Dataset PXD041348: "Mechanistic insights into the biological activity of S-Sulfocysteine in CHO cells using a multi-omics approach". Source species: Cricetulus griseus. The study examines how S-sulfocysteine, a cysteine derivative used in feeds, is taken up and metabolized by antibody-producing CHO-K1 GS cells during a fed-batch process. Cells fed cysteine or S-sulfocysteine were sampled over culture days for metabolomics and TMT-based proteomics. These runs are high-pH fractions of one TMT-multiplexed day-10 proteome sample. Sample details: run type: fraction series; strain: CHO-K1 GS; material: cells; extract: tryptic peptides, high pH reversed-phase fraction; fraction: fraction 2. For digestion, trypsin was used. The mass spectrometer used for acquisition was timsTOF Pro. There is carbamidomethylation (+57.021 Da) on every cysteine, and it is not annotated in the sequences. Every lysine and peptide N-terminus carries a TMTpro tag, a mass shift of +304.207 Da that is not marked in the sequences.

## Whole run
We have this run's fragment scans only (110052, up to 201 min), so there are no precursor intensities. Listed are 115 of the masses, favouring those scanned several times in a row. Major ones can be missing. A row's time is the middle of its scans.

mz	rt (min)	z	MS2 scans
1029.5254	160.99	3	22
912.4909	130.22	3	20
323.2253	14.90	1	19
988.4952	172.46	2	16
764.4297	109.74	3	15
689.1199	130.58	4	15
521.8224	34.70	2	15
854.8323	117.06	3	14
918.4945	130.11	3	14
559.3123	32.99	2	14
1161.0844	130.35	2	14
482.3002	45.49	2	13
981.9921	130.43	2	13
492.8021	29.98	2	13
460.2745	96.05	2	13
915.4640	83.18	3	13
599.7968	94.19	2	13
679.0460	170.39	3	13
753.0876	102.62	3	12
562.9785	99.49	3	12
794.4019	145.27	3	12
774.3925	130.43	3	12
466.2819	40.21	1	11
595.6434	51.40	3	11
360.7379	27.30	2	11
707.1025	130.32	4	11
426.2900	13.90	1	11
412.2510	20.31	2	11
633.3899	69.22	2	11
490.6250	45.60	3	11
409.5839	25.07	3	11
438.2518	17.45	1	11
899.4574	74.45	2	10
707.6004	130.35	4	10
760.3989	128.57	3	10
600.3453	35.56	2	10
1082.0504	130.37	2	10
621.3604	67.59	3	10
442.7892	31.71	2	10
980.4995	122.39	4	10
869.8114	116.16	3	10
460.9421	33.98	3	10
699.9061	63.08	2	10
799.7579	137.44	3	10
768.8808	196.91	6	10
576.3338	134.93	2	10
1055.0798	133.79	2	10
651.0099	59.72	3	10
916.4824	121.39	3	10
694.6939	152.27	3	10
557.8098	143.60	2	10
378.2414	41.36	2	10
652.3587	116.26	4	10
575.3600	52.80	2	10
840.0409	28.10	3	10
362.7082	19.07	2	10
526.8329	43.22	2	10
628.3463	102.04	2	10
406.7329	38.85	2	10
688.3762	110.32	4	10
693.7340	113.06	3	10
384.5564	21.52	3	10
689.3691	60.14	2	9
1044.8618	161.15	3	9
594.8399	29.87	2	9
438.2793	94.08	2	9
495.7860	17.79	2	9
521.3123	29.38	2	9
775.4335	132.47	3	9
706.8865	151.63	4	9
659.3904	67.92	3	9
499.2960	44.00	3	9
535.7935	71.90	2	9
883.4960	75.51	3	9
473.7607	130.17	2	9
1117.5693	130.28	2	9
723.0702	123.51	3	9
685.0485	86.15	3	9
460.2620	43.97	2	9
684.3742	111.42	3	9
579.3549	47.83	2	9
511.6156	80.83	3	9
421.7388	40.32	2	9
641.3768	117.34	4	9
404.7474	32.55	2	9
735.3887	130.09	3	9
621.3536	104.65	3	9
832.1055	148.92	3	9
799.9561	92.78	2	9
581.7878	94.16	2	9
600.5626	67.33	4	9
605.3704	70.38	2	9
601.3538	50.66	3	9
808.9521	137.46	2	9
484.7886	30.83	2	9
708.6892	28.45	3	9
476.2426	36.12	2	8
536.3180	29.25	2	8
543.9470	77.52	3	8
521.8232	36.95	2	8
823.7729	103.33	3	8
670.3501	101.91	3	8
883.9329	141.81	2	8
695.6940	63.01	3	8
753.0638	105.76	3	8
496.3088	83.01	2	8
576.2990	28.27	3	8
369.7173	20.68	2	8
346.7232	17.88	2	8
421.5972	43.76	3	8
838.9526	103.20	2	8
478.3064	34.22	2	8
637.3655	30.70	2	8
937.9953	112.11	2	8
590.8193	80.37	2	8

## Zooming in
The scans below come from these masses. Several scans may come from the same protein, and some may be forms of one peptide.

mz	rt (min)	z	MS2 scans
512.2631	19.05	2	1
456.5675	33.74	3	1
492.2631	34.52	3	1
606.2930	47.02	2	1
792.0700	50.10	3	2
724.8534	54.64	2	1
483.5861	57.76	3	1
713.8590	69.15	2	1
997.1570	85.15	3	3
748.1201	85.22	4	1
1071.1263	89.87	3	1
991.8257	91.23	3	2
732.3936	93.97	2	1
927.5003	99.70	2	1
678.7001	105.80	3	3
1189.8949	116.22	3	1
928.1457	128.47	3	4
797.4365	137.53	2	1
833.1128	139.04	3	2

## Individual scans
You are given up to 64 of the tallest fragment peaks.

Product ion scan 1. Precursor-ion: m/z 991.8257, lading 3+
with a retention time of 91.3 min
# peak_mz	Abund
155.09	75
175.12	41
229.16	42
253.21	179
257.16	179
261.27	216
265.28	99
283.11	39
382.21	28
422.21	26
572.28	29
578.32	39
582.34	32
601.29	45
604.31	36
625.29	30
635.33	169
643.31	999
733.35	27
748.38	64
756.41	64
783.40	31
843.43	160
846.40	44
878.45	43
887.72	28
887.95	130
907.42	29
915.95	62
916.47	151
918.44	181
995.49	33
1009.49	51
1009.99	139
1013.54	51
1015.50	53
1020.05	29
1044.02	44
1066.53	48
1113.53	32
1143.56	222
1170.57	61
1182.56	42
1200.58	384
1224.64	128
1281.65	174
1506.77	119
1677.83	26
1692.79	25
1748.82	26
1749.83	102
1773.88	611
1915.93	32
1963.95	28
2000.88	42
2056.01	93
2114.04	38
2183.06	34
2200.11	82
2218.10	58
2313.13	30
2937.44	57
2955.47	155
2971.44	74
Assignments:
ion	m/z
y6	643.31
y18	1773.88
b10	1200.58
b9	1143.56
b7	918.44
y13	1281.65
b4	635.33
y8	843.43
y12	1224.64
y15	1506.77
b16	1749.83
y21	2056.01
y7	756.41
b5	748.38
y19²⁺	915.95
b21	2218.10
b8	1015.50
y10	1013.54
y18-H2O²⁺	878.45
b10-H2O	1182.56
y1	175.12
b20-NH3	2114.04
y12-NH3²⁺	604.31
y23²⁺	1113.53
b22-H2O	2313.13
internal PNGL	382.21
b15	1692.79
Candidate sequences:
* GDTGP(ox)P(ox)GPQGPP(ox)GPQGPNGLSIPGEQGR - fair, 70%
* none of these - speculative, 30%
Source protein: Collagen alpha-1(XII) chain (Col12a1, A0A8C2LE90), if the peptide is right

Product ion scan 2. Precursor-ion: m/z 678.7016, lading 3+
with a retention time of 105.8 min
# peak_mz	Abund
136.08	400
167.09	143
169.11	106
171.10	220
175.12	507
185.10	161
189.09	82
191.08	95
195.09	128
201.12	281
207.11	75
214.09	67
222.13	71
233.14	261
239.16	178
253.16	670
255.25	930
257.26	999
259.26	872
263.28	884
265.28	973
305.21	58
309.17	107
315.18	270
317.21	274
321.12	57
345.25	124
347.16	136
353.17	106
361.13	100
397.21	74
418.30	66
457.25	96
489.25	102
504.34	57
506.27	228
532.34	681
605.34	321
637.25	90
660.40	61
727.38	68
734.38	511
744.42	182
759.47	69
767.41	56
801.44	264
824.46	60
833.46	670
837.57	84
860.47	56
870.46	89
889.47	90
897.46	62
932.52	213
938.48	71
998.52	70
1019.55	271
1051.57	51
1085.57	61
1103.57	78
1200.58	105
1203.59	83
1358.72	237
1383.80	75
Assignments:
ion	m/z
b2	532.34
y1	175.12
immonium Y	136.08
b6-NH3	1019.55
y9	998.52
b4	759.47
b3	660.40
a2	504.34
Candidate sequences:
* NIQVYNPTPNSLDVR - good, 90%
Source protein: Collagen alpha-1(XII) chain (Col12a1, A0A8C2LE90)
Probably co-isolated: INPDGSQSVVEVPYAR (3+, m/z 679.03): y4 506.27, y5 605.34, y6 734.38, b4 744.42, b5 801.44, y7 833.46, y8 932.52, b8 1103.57

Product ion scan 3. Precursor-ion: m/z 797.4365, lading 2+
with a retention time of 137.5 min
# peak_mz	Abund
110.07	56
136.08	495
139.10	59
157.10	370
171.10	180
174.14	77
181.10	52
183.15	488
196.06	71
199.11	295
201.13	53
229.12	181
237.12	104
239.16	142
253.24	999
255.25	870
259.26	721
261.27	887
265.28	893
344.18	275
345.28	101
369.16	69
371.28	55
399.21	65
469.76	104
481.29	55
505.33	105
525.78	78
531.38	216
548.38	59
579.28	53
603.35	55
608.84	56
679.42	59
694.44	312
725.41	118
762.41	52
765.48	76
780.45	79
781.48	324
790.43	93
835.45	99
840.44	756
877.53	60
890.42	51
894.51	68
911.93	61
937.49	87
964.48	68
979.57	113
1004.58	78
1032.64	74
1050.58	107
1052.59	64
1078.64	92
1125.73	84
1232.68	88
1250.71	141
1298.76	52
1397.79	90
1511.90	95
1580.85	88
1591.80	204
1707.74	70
Assignments:
ion	m/z
immonium Y	136.08
b4	781.48
b3	694.44
y3	344.18
b2	531.38
y2-H2O	229.12
b6	979.57
b7	1078.64
b9-H2O	1232.68
Candidate sequences:
* IIYSPTVGDPID - firm, 99%
Source protein: Collagen alpha-1(XII) chain (Col12a1, A0A8C2LE90)

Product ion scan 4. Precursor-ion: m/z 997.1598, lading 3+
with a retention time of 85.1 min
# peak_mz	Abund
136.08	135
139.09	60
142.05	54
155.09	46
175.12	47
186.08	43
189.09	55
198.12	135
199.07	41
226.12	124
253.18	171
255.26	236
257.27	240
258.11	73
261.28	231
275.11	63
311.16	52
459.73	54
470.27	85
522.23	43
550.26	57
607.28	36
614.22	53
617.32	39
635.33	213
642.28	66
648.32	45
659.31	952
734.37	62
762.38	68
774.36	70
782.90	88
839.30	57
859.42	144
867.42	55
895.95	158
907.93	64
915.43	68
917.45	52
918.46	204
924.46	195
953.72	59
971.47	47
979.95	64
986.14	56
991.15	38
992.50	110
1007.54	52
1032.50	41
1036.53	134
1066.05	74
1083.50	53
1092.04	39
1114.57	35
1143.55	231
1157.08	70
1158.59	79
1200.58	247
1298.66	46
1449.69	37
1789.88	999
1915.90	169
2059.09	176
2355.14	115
Assignments:
ion	m/z
y18	1789.88
y6	659.31
b10	1200.58
b9	1143.55
b4	635.33
b7	918.46
y8	859.42
internal PQ-CO	198.12
y21²⁺	1036.53
internal PQ	226.12
y24	2355.14
y19-NH3²⁺	915.43
y6-NH3	642.28
internal P(ox)GPQGP	550.26
y1	175.12
b4-H2O	617.32
parent-H2O³⁺	991.15
b13-H2O	1449.69
Candidate sequences:
* GDTGP(ox)P(ox)GPQGPP(ox)GPQGPNGLSIP(ox)GEQGR - speculative, 30%
* none of these - fair, 70%
Source protein: Collagen alpha-1(XII) chain (Col12a1, A0A8C2LE90), if the peptide is right

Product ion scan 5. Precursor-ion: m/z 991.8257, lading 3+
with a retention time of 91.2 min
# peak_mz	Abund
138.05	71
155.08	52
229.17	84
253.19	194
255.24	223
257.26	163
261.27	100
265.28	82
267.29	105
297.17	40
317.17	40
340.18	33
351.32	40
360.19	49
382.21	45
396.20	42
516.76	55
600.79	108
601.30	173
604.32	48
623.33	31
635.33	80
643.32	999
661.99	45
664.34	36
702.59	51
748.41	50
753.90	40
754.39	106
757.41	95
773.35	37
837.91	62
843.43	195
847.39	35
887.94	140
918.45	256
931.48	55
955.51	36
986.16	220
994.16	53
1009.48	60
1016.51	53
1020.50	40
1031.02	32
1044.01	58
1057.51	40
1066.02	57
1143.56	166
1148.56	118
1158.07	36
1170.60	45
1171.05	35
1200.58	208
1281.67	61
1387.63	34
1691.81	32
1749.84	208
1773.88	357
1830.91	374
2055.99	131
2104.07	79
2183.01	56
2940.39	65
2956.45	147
Assignments:
ion	m/z
y6	643.32
y19	1830.91
y18	1773.88
b7	918.45
parent-NH3³⁺	986.16
b16	1749.84
b10	1200.58
y8	843.43
b9	1143.56
y21	2055.99
b4	635.33
y13	1281.67
internal GP	155.08
y3	360.19
y12-NH3²⁺	604.32
internal PNGL	382.21
y15²⁺	753.90
Candidate sequences:
* GDTGP(ox)P(ox)GPQGPP(ox)GPQGPNGLSIPGEQGR - speculative, 35%
* none of these - fair, 65%
Source protein: Collagen alpha-1(XII) chain (Col12a1, A0A8C2LE90), if the peptide is right

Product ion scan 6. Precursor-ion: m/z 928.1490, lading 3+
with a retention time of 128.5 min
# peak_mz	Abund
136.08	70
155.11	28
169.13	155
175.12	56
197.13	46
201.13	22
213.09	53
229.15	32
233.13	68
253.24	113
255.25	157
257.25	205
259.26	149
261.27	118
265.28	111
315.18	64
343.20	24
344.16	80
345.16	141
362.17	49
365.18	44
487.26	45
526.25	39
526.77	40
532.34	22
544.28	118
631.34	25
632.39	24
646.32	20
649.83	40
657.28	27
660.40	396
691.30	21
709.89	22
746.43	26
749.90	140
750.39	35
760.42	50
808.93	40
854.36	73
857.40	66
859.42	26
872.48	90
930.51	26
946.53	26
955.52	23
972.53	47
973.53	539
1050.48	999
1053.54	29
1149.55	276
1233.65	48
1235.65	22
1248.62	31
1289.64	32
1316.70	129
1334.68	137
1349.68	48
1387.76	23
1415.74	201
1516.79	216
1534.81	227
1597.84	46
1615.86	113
Assignments:
ion	m/z
y10	1050.48
b6	973.53
b3	660.40
y11	1149.55
b11	1534.81
b11-H2O	1516.79
b10-H2O	1415.74
internal VP-CO	169.13
b9	1334.68
b9-H2O	1316.70
b12-H2O	1615.86
b5	872.48
internal TPY-H2O	344.16
y8	854.36
immonium Y	136.08
internal PD	213.09
internal TPY	362.17
b8	1233.65
y13	1349.68
internal VP	197.13
y12	1248.62
b7-NH3	1053.54
a3	632.39
b6-H2O	955.52
b2	532.34
y7	691.30
Candidate sequences:
* NLQPDTPYTVTVVPVYTEGDGGR - firm, 99%
Source protein: Collagen alpha-1(XII) chain (Col12a1, A0A8C2LE90)

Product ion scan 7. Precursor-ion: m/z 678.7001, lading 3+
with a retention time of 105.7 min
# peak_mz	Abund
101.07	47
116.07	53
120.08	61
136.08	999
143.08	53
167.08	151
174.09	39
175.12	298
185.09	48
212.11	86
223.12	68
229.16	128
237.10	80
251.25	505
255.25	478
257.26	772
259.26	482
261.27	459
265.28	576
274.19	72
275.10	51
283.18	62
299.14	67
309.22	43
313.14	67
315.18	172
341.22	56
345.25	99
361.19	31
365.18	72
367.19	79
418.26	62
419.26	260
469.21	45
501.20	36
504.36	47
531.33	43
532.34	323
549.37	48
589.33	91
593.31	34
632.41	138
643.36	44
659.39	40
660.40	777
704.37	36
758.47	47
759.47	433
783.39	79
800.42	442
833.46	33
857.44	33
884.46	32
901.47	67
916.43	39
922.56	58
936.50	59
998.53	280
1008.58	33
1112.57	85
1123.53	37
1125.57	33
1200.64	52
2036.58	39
Same precursor as scan 2 and at about the same time. Shared peaks include scan 2's b2, b3, b4, y1 and y9.
Assignments:
ion	m/z
immonium Y	136.08
b3	660.40
y7	800.42
b4	759.47
b2	532.34
y1	175.12
y9	998.53
b1	419.26
a3	632.41
y5	589.33
y10	1112.57
y7-NH3	783.39
y2	274.19
internal PNS	299.14
y8	901.47
internal IQV	341.22
Candidate sequences:
* NIQVYNPTPNSLDVR - firm, 99%
Source protein: Collagen alpha-1(XII) chain (Col12a1, A0A8C2LE90)

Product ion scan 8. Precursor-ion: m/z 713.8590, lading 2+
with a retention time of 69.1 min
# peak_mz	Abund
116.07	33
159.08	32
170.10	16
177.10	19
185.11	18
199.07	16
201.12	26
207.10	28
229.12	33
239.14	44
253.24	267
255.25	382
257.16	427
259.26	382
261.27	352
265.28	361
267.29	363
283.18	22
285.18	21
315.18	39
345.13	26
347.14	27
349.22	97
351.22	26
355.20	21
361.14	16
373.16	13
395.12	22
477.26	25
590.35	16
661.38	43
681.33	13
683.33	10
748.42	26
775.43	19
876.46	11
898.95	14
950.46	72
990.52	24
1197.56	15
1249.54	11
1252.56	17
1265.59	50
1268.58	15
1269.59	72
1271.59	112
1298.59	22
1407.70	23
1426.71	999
Assignments:
ion	m/z
parent	1426.71
y8	950.46
b4	661.38
b5	748.42
b2	477.26
b7	990.52
b3	590.35
b6	876.46
Candidate sequences:
* GDIASQNMMR - good, 90%
Source protein: Collagen alpha-1(XII) chain (Col12a1, A0A8C2LE90)

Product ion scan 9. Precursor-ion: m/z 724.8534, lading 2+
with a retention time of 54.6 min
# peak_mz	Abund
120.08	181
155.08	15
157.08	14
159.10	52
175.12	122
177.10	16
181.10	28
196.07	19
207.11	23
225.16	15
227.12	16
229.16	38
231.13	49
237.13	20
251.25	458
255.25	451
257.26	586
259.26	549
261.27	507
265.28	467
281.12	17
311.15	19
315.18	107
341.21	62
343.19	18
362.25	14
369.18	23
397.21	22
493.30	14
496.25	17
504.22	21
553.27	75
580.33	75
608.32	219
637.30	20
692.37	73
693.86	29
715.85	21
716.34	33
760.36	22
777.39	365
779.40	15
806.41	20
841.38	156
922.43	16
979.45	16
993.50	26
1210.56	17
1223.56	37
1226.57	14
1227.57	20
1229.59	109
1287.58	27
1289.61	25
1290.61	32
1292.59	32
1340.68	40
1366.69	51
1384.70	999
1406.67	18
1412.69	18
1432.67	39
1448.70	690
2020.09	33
Assignments:
ion	m/z
parent	1448.70
y7-CH4SO	777.39
b3	608.32
immonium F	120.08
y7	841.38
y1	175.12
a3	580.33
parent-NH3²⁺	716.34
parent-H2O²⁺	715.85
b5	806.41
y4	496.25
y9-CH4SO	979.45
Candidate sequences:
* TSDPTM(ox)SSFR - good, 90%
Source protein: Collagen alpha-1(XII) chain (Col12a1, A0A8C2LE90)

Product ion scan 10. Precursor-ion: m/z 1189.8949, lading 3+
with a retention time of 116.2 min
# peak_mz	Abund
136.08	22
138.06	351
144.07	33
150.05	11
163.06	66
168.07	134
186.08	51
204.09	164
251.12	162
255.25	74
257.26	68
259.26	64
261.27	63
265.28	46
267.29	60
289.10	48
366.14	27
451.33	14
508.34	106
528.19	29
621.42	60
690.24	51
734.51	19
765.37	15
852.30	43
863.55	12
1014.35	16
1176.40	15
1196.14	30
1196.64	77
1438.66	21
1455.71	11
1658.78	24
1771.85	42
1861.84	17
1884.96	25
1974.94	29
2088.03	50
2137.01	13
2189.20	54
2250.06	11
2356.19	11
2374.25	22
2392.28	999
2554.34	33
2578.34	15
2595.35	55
Assignments:
ion	m/z
Y1	2392.28
HexNAc fragment oxonium	138.06
HexNAc oxonium	204.09
HexNAc-2H2O oxonium	168.07
y2	508.34
Y1²⁺	1196.64
y3	621.42
Y2	2595.35
Y0	2189.20
HexNAc-H2O oxonium	186.08
HexNAc fragment oxonium	144.07
Hex2HexNAc oxonium	528.19
HexHexNAc oxonium	366.14
immonium Y	136.08
b11-NH3	1438.66
y4	734.51
y1	451.33
y5	863.55
b11	1455.71
Candidate sequences:
* EAGN(HexNAc2Hex6)ITTDGYEILGK - good, 90%
Source protein: Collagen alpha-1(XII) chain (Col12a1, A0A8C2LE90)

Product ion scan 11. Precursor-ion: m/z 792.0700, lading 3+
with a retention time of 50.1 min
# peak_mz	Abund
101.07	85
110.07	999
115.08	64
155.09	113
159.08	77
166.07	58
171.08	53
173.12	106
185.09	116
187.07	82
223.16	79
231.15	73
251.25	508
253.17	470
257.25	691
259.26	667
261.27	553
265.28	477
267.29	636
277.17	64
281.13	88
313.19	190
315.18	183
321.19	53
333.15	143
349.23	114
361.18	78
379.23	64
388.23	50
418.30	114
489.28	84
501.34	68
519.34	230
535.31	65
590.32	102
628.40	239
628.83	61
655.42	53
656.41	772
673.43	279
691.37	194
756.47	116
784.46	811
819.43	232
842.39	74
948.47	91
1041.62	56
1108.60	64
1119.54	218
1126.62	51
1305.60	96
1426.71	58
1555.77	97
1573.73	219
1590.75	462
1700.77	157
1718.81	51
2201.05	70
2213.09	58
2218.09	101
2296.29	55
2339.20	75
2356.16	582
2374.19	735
Assignments:
ion	m/z
immonium H	110.07
b4	784.46
b3	656.41
parent	2374.19
y16	1590.75
y8	819.43
b2	519.34
y11	1119.54
y7	691.37
y17-H2O	1700.77
a4	756.47
internal PS	185.09
b1	418.30
y6	590.32
b12	1555.77
y13	1305.60
y9	948.47
immonium Q	101.07
y5	489.28
b2-H2O	501.34
b8-H2O	1108.60
b11	1426.71
b8	1126.62
y17	1718.81
y4	388.23
Candidate sequences:
* ITHQPSTGEGNEQTTTVGGR - firm, 99%
Source protein: Collagen alpha-1(XII) chain (Col12a1, A0A8C2LE90)

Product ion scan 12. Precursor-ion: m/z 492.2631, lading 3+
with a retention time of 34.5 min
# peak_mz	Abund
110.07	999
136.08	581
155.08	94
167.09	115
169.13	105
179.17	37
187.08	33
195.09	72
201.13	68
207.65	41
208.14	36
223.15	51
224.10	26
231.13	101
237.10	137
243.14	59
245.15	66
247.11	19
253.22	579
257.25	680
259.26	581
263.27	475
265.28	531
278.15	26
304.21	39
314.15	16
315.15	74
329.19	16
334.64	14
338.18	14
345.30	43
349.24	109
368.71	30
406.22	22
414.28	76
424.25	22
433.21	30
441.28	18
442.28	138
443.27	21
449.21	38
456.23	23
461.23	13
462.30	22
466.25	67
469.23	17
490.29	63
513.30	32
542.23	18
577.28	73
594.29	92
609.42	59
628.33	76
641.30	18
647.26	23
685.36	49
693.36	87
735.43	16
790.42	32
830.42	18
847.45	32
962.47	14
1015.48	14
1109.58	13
Assignments:
ion	m/z
immonium H	110.07
immonium Y	136.08
b1	442.28
y4	594.29
y5	693.36
a1	414.28
b3	628.33
y4-NH3	577.28
y3	466.25
b4	685.36
y3-NH3	449.21
b2	513.30
y6	790.42
y7	847.45
y7-NH3	830.42
y2	338.18
y8	962.47
y9-H2O	1015.48
Candidate sequences:
* HADGPVQQYR - good, 95%
Source protein: Collagen alpha-1(XII) chain (Col12a1, A0A8C2LE90)

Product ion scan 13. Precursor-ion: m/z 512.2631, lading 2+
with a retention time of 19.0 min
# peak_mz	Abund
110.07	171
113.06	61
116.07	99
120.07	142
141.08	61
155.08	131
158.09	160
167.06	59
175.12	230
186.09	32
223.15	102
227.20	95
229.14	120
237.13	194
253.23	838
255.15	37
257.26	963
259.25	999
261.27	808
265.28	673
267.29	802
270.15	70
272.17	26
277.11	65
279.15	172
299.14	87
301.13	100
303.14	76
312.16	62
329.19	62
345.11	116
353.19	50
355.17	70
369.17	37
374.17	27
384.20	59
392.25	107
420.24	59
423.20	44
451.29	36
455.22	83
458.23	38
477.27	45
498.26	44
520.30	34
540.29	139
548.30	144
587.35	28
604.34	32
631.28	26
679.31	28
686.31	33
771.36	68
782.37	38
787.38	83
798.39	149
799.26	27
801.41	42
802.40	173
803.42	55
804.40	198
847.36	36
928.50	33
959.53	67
Assignments:
ion	m/z
y1	175.12
y1-NH3	158.09
b3	548.30
y6-CH4SO	540.29
a1	392.25
y3-NH3	312.16
y3	329.19
b1	420.24
b2	477.27
y2-NH3	255.15
a3	520.30
y2	272.17
Candidate sequences:
* DGAM(ox)GPR - good, 90%
Source protein: Collagen alpha-1(XII) chain (Col12a1, A0A8C2LE90)

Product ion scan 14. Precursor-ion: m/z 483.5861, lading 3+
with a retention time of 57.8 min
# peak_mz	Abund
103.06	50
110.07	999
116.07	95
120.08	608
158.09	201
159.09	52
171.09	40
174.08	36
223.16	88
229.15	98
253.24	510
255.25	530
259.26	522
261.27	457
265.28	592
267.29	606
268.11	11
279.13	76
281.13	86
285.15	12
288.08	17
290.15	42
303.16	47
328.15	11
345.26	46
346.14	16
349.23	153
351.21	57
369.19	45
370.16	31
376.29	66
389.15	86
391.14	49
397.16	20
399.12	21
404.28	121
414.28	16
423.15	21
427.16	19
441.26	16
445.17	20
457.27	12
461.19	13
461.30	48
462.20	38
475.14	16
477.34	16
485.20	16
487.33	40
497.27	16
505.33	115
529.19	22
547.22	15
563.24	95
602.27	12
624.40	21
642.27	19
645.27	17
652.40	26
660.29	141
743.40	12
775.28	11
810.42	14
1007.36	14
Assignments:
ion	m/z
immonium H	110.07
immonium F	120.08
y6	660.29
b1	404.28
b2	505.33
y5	563.24
a1	376.29
y2	290.15
b2-H2O	487.33
y4	462.20
b3	652.40
a3	624.40
y4-NH3	445.17
internal GDD	288.08
a2	477.34
Candidate sequences:
* VTFHPTGDDR - firm, 99%
Source protein: Collagen alpha-1(XII) chain (Col12a1, A0A8C2LE90)

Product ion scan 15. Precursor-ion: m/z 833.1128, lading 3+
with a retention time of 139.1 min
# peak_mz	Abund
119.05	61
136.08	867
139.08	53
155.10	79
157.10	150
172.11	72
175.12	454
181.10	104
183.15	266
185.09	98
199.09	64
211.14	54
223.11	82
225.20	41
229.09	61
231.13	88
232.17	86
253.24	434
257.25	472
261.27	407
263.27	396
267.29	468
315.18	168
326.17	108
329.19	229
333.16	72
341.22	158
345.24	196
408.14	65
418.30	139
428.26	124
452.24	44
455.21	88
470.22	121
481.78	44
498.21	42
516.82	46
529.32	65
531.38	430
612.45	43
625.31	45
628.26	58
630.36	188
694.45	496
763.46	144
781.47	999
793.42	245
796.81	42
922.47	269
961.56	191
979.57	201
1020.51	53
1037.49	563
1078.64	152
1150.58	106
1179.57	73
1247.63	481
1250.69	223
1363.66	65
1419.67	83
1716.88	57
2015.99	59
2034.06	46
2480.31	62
Relative to scan 3, this peptide measures about 903.46 Da heavier. Recurring here: that scan's b2, b3, b4, b6 and b7. Moved by the same mass: scan 3's y3 to 1247.63 (y11 here).
Assignments:
ion	m/z
b4	781.47
immonium Y	136.08
y9	1037.49
b3	694.45
y11	1247.63
y1	175.12
b2	531.38
y8	922.47
y7	793.42
y3	329.19
b9	1250.69
b6	979.57
b6-H2O	961.56
y6	630.36
b7	1078.64
internal VG	157.10
b4-H2O	763.46
b1	418.30
y4	428.26
internal PTVGD	470.22
internal DPI	326.17
y10	1150.58
internal SP	185.09
internal PIDE	455.21
y13	1419.67
internal DEY	408.14
Candidate sequences:
* IIYSPTVGDPIDEYTTVPGR - firm, 99%
Source protein: Collagen alpha-1(XII) chain (Col12a1, A0A8C2LE90)

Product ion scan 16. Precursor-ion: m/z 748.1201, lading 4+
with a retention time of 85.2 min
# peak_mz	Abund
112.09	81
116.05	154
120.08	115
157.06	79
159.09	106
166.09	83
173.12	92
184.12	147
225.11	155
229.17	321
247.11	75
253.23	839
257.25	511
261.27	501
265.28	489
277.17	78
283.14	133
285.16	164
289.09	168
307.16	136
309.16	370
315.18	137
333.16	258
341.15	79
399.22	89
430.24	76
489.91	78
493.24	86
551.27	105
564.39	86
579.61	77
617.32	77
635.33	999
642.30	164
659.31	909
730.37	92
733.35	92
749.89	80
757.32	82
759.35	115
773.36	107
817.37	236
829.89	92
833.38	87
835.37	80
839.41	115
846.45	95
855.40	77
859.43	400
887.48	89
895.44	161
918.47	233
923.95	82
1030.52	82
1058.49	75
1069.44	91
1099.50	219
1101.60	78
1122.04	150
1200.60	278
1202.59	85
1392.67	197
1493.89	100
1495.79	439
Assignments:
ion	m/z
b4	635.33
y6	659.31
y8	859.43
b12-H2O	1392.67
internal NGL	285.16
y18²⁺	895.44
internal GPQ	283.14
b5-H2O	730.37
internal PQGPP(ox)	493.24
y19²⁺	923.95
internal GP(ox)P(ox)G	341.15
b4-H2O	617.32
Candidate sequences:
* GDTGP(ox)P(ox)GPQGPP(ox)GPQGPNGLSIP(ox)GEQGR - speculative, 20%
* GDTGPP(ox)GP(ox)QGPP(ox)GPQGPNGLSIP(ox)GEQGR - speculative, 10%
* none of these - fair, 70%
Source protein: Collagen alpha-1(XII) chain (Col12a1, A0A8C2LE90), if the peptide is right

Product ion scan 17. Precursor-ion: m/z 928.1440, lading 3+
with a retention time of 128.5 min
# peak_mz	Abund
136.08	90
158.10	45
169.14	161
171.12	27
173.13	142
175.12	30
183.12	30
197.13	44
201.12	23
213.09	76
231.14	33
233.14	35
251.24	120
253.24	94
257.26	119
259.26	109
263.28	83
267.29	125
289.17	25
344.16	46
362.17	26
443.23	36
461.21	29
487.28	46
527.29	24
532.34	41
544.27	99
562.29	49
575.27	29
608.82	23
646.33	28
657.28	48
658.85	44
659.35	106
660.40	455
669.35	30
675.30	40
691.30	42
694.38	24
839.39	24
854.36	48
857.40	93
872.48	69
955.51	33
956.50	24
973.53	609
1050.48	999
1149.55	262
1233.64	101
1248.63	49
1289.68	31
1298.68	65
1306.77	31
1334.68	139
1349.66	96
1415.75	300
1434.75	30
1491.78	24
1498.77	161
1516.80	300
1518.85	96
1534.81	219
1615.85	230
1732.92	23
The same precursor as scan 6 and at about the same time. Shared peaks include that scan's b9, b11, y7, y8, y10, y11, y12 and y13.
Assignments:
ion	m/z
y10	1050.48
b6	973.53
b3	660.40
b10-H2O	1415.75
b11-H2O	1516.80
y11	1149.55
b12-H2O	1615.85
b11	1534.81
b9	1334.68
b8	1233.64
y13	1349.66
immonium Y	136.08
b5	872.48
y12	1248.63
internal PYTVT	562.29
y8	854.36
y1-NH3	158.10
internal VP	197.13
y7	691.30
b2	532.34
b6-H2O	955.51
y1	175.12
y11²⁺	575.27
y5	461.21
y3	289.17
b6-NH3	956.50
internal TV	201.12
b13	1732.92
Candidate sequences:
* NLQPDTPYTVTVVPVYTEGDGGR - firm, 99%
Source protein: Collagen alpha-1(XII) chain (Col12a1, A0A8C2LE90)

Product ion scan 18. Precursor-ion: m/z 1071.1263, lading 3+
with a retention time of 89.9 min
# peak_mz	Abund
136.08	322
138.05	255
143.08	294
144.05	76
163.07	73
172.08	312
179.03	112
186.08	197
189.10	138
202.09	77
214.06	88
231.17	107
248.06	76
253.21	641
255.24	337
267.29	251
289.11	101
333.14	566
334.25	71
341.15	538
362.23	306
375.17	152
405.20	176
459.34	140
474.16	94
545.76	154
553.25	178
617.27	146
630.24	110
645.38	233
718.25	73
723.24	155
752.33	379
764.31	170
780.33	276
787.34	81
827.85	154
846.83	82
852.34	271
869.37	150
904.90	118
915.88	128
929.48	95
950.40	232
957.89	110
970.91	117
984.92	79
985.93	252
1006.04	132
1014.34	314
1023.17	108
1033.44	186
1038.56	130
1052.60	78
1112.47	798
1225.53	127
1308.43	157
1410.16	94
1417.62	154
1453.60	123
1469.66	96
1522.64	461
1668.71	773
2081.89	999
Assignments:
ion	m/z
b17-H2O	2081.89
y11	1112.47
b13	1668.71
y4	333.14
b12-H2O	1522.64
b1	362.23
y9	852.34
internal PYNGQG	617.27
y12	1225.53
b11	1453.60
y3-H2O	202.09
y2	163.07
Candidate sequences:
* GP(ox)P(ox)GP(ox)P(ox)GYCDSSQCASIPYNGQGYP(ox)GSG - speculative, 35%
* none of these - fair, 65%
Source protein: Collagen alpha-1(XII) chain (Col12a1, A0A8C2LE90), if the peptide is right

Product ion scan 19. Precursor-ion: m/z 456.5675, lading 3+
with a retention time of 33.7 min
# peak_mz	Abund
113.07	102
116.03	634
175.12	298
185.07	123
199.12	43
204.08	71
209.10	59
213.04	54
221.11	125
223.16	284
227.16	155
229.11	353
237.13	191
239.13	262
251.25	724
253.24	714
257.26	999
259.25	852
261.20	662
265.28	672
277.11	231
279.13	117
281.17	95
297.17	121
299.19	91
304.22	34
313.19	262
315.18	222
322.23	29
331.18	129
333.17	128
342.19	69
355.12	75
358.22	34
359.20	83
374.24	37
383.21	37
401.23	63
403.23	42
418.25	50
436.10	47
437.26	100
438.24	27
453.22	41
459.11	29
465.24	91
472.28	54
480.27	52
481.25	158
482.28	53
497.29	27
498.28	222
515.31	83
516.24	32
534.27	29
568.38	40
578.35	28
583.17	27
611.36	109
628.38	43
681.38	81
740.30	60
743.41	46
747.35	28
Assignments:
ion	m/z
y1	175.12
y4-NH3	498.28
y5-NH3	611.36
a1	437.26
b1	465.24
y4	515.31
y3-NH3	401.23
b3	740.30
y3	418.25
y6	743.41
y5	628.38
y4-H2O	497.29
Candidate sequences:
* CCDIPSRR - good, 90%
Source protein: Collagen alpha-1(XII) chain (Col12a1, A0A8C2LE90)

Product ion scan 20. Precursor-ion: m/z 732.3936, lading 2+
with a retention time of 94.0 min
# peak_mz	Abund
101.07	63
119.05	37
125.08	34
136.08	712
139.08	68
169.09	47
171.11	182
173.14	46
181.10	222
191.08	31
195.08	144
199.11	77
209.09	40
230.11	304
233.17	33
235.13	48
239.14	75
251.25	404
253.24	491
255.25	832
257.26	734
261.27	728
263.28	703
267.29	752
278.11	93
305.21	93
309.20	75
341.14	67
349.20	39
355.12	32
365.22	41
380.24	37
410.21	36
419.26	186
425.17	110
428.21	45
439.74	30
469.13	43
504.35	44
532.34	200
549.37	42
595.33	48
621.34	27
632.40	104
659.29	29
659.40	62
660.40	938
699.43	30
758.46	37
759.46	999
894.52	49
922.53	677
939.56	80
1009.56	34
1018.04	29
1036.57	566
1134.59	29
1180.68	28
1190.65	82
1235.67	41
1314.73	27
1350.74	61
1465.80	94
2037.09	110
Compared with scan 7, the neutral mass is about 570.31 Da lighter. Shared peaks include that scan's b1, b2, b3 and b4. Moved by the same mass: scan 7's y7 to 230.11 (y2 here).
Assignments:
ion	m/z
b4	759.46
b3	660.40
immonium Y	136.08
b5	922.53
b6	1036.57
y2	230.11
b2	532.34
b1	419.26
a3	632.40
tag ion	305.21
y4	428.21
a2	504.35
Candidate sequences:
* NIQVYNPTPN - firm, 99%
Source protein: Collagen alpha-1(XII) chain (Col12a1, A0A8C2LE90)

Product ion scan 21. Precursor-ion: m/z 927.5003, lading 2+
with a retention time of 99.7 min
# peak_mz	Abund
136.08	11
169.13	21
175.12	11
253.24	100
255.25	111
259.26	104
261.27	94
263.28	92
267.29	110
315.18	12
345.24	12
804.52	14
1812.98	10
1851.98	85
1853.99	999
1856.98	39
Assignments:
ion	m/z
parent	1853.99
b5	804.52
y1	175.12
immonium Y	136.08
Candidate sequences:
* TVTVVPVYTEGDGGR - tentative, 60%
* none of these - tentative, 40%
Source protein: Collagen alpha-1(XII) chain (Col12a1, A0A8C2LE90), if the peptide is right

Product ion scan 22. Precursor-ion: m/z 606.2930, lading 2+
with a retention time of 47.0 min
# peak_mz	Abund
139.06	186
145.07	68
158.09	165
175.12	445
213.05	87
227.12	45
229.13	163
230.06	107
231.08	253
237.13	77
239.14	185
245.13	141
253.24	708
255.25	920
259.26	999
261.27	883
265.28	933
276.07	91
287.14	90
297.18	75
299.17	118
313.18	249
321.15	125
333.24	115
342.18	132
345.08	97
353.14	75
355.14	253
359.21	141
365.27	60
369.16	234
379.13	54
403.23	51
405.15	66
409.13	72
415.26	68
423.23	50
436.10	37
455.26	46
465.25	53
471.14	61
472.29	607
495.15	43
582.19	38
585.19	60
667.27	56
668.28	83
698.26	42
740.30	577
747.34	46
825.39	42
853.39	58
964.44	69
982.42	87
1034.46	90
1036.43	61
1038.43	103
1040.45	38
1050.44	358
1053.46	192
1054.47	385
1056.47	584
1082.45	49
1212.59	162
Against scan 19, the neutral mass is about 156.11 Da lighter. The peaks in common include scan 19's b1, b3 and y1.
Assignments:
ion	m/z
y4	472.29
b3	740.30
y1	175.12
y1-NH3	158.09
y2-NH3	245.13
y3	359.21
y3-NH3	342.18
b4	853.39
b1	465.25
y4-NH3	455.26
y6	747.34
a4	825.39
Candidate sequences:
* CCDIPSR - good, 95%
Source protein: Collagen alpha-1(XII) chain (Col12a1, A0A8C2LE90)

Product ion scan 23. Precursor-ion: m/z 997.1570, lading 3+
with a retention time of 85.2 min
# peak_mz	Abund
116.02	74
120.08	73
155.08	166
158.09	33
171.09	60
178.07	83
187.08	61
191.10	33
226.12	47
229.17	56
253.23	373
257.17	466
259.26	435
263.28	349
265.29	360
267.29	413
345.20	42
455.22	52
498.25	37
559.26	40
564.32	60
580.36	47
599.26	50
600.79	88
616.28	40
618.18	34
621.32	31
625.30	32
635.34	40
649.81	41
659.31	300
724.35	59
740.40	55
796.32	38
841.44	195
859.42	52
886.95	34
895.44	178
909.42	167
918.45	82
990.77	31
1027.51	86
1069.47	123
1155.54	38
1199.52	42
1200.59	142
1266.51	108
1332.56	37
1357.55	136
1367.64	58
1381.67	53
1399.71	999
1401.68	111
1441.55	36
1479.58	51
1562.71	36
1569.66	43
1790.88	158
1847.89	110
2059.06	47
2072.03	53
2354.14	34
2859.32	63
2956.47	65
Assignments:
ion	m/z
y6	659.31
y18²⁺	895.44
b10	1200.59
y21-H2O²⁺	1027.51
b7	918.45
y21	2072.03
y8	859.42
b4	635.34
y18-NH3²⁺	886.95
Candidate sequences:
* GDTGP(ox)P(ox)GPQGPP(ox)GPQGPNGLSIP(ox)GEQGR - speculative, 30%
* none of these - fair, 70%
Source protein: Collagen alpha-1(XII) chain (Col12a1, A0A8C2LE90), if the peptide is right

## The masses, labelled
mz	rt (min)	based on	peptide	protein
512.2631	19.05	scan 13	DGAM(ox)GPR	Col12a1
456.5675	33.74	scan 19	CCDIPSRR	Col12a1
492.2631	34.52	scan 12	HADGPVQQYR	Col12a1
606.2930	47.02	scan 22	CCDIPSR	Col12a1
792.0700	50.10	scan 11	ITHQPSTGEGNEQTTTVGGR	Col12a1
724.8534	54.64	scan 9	TSDPTM(ox)SSFR	Col12a1
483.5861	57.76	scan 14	VTFHPTGDDR	Col12a1
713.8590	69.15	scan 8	GDIASQNMMR	Col12a1
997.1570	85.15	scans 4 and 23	GDTGP(ox)P(ox)GPQGPP(ox)GPQGPNGLSIP(ox)GEQGR (only a guess)	Col12a1, if the peptide is right
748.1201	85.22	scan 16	GDTGP(ox)P(ox)GPQGPP(ox)GPQGPNGLSIP(ox)GEQGR (only a guess)	Col12a1, if the peptide is right
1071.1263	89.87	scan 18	GP(ox)P(ox)GP(ox)P(ox)GYCDSSQCASIPYNGQGYP(ox)GSG (only a guess)	Col12a1, if the peptide is right
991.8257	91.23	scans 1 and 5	GDTGP(ox)P(ox)GPQGPP(ox)GPQGPNGLSIPGEQGR (uncertain)	Col12a1, if the peptide is right
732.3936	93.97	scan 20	NIQVYNPTPN	Col12a1
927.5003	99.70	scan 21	TVTVVPVYTEGDGGR (uncertain)	Col12a1, if the peptide is right
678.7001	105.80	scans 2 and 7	NIQVYNPTPNSLDVR	Col12a1
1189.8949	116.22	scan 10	EAGN(HexNAc2Hex6)ITTDGYEILGK	Col12a1
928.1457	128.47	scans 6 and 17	NLQPDTPYTVTVVPVYTEGDGGR	Col12a1
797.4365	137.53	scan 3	IIYSPTVGDPID	Col12a1
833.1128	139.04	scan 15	IIYSPTVGDPIDEYTTVPGR	Col12a1

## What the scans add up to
- Scans 2, 3, 6, 7, 8, 9, 10, 11, 12, 13, 14, 15, 17, 19, 20 and 22: 14 peptides of Collagen alpha-1(XII) chain (Col12a1, A0A8C2LE90). These scans cover residues 1095-1104, 1119-1128, 1787-1806, 1904-1926, 1941-1955, 2049-2078, 2678-2692, 2722-2729, 2849-2855 and 2898-2907 of its 3065 residues. Scans 1, 4, 5, 16, 18, 21 and 23 may belong here too.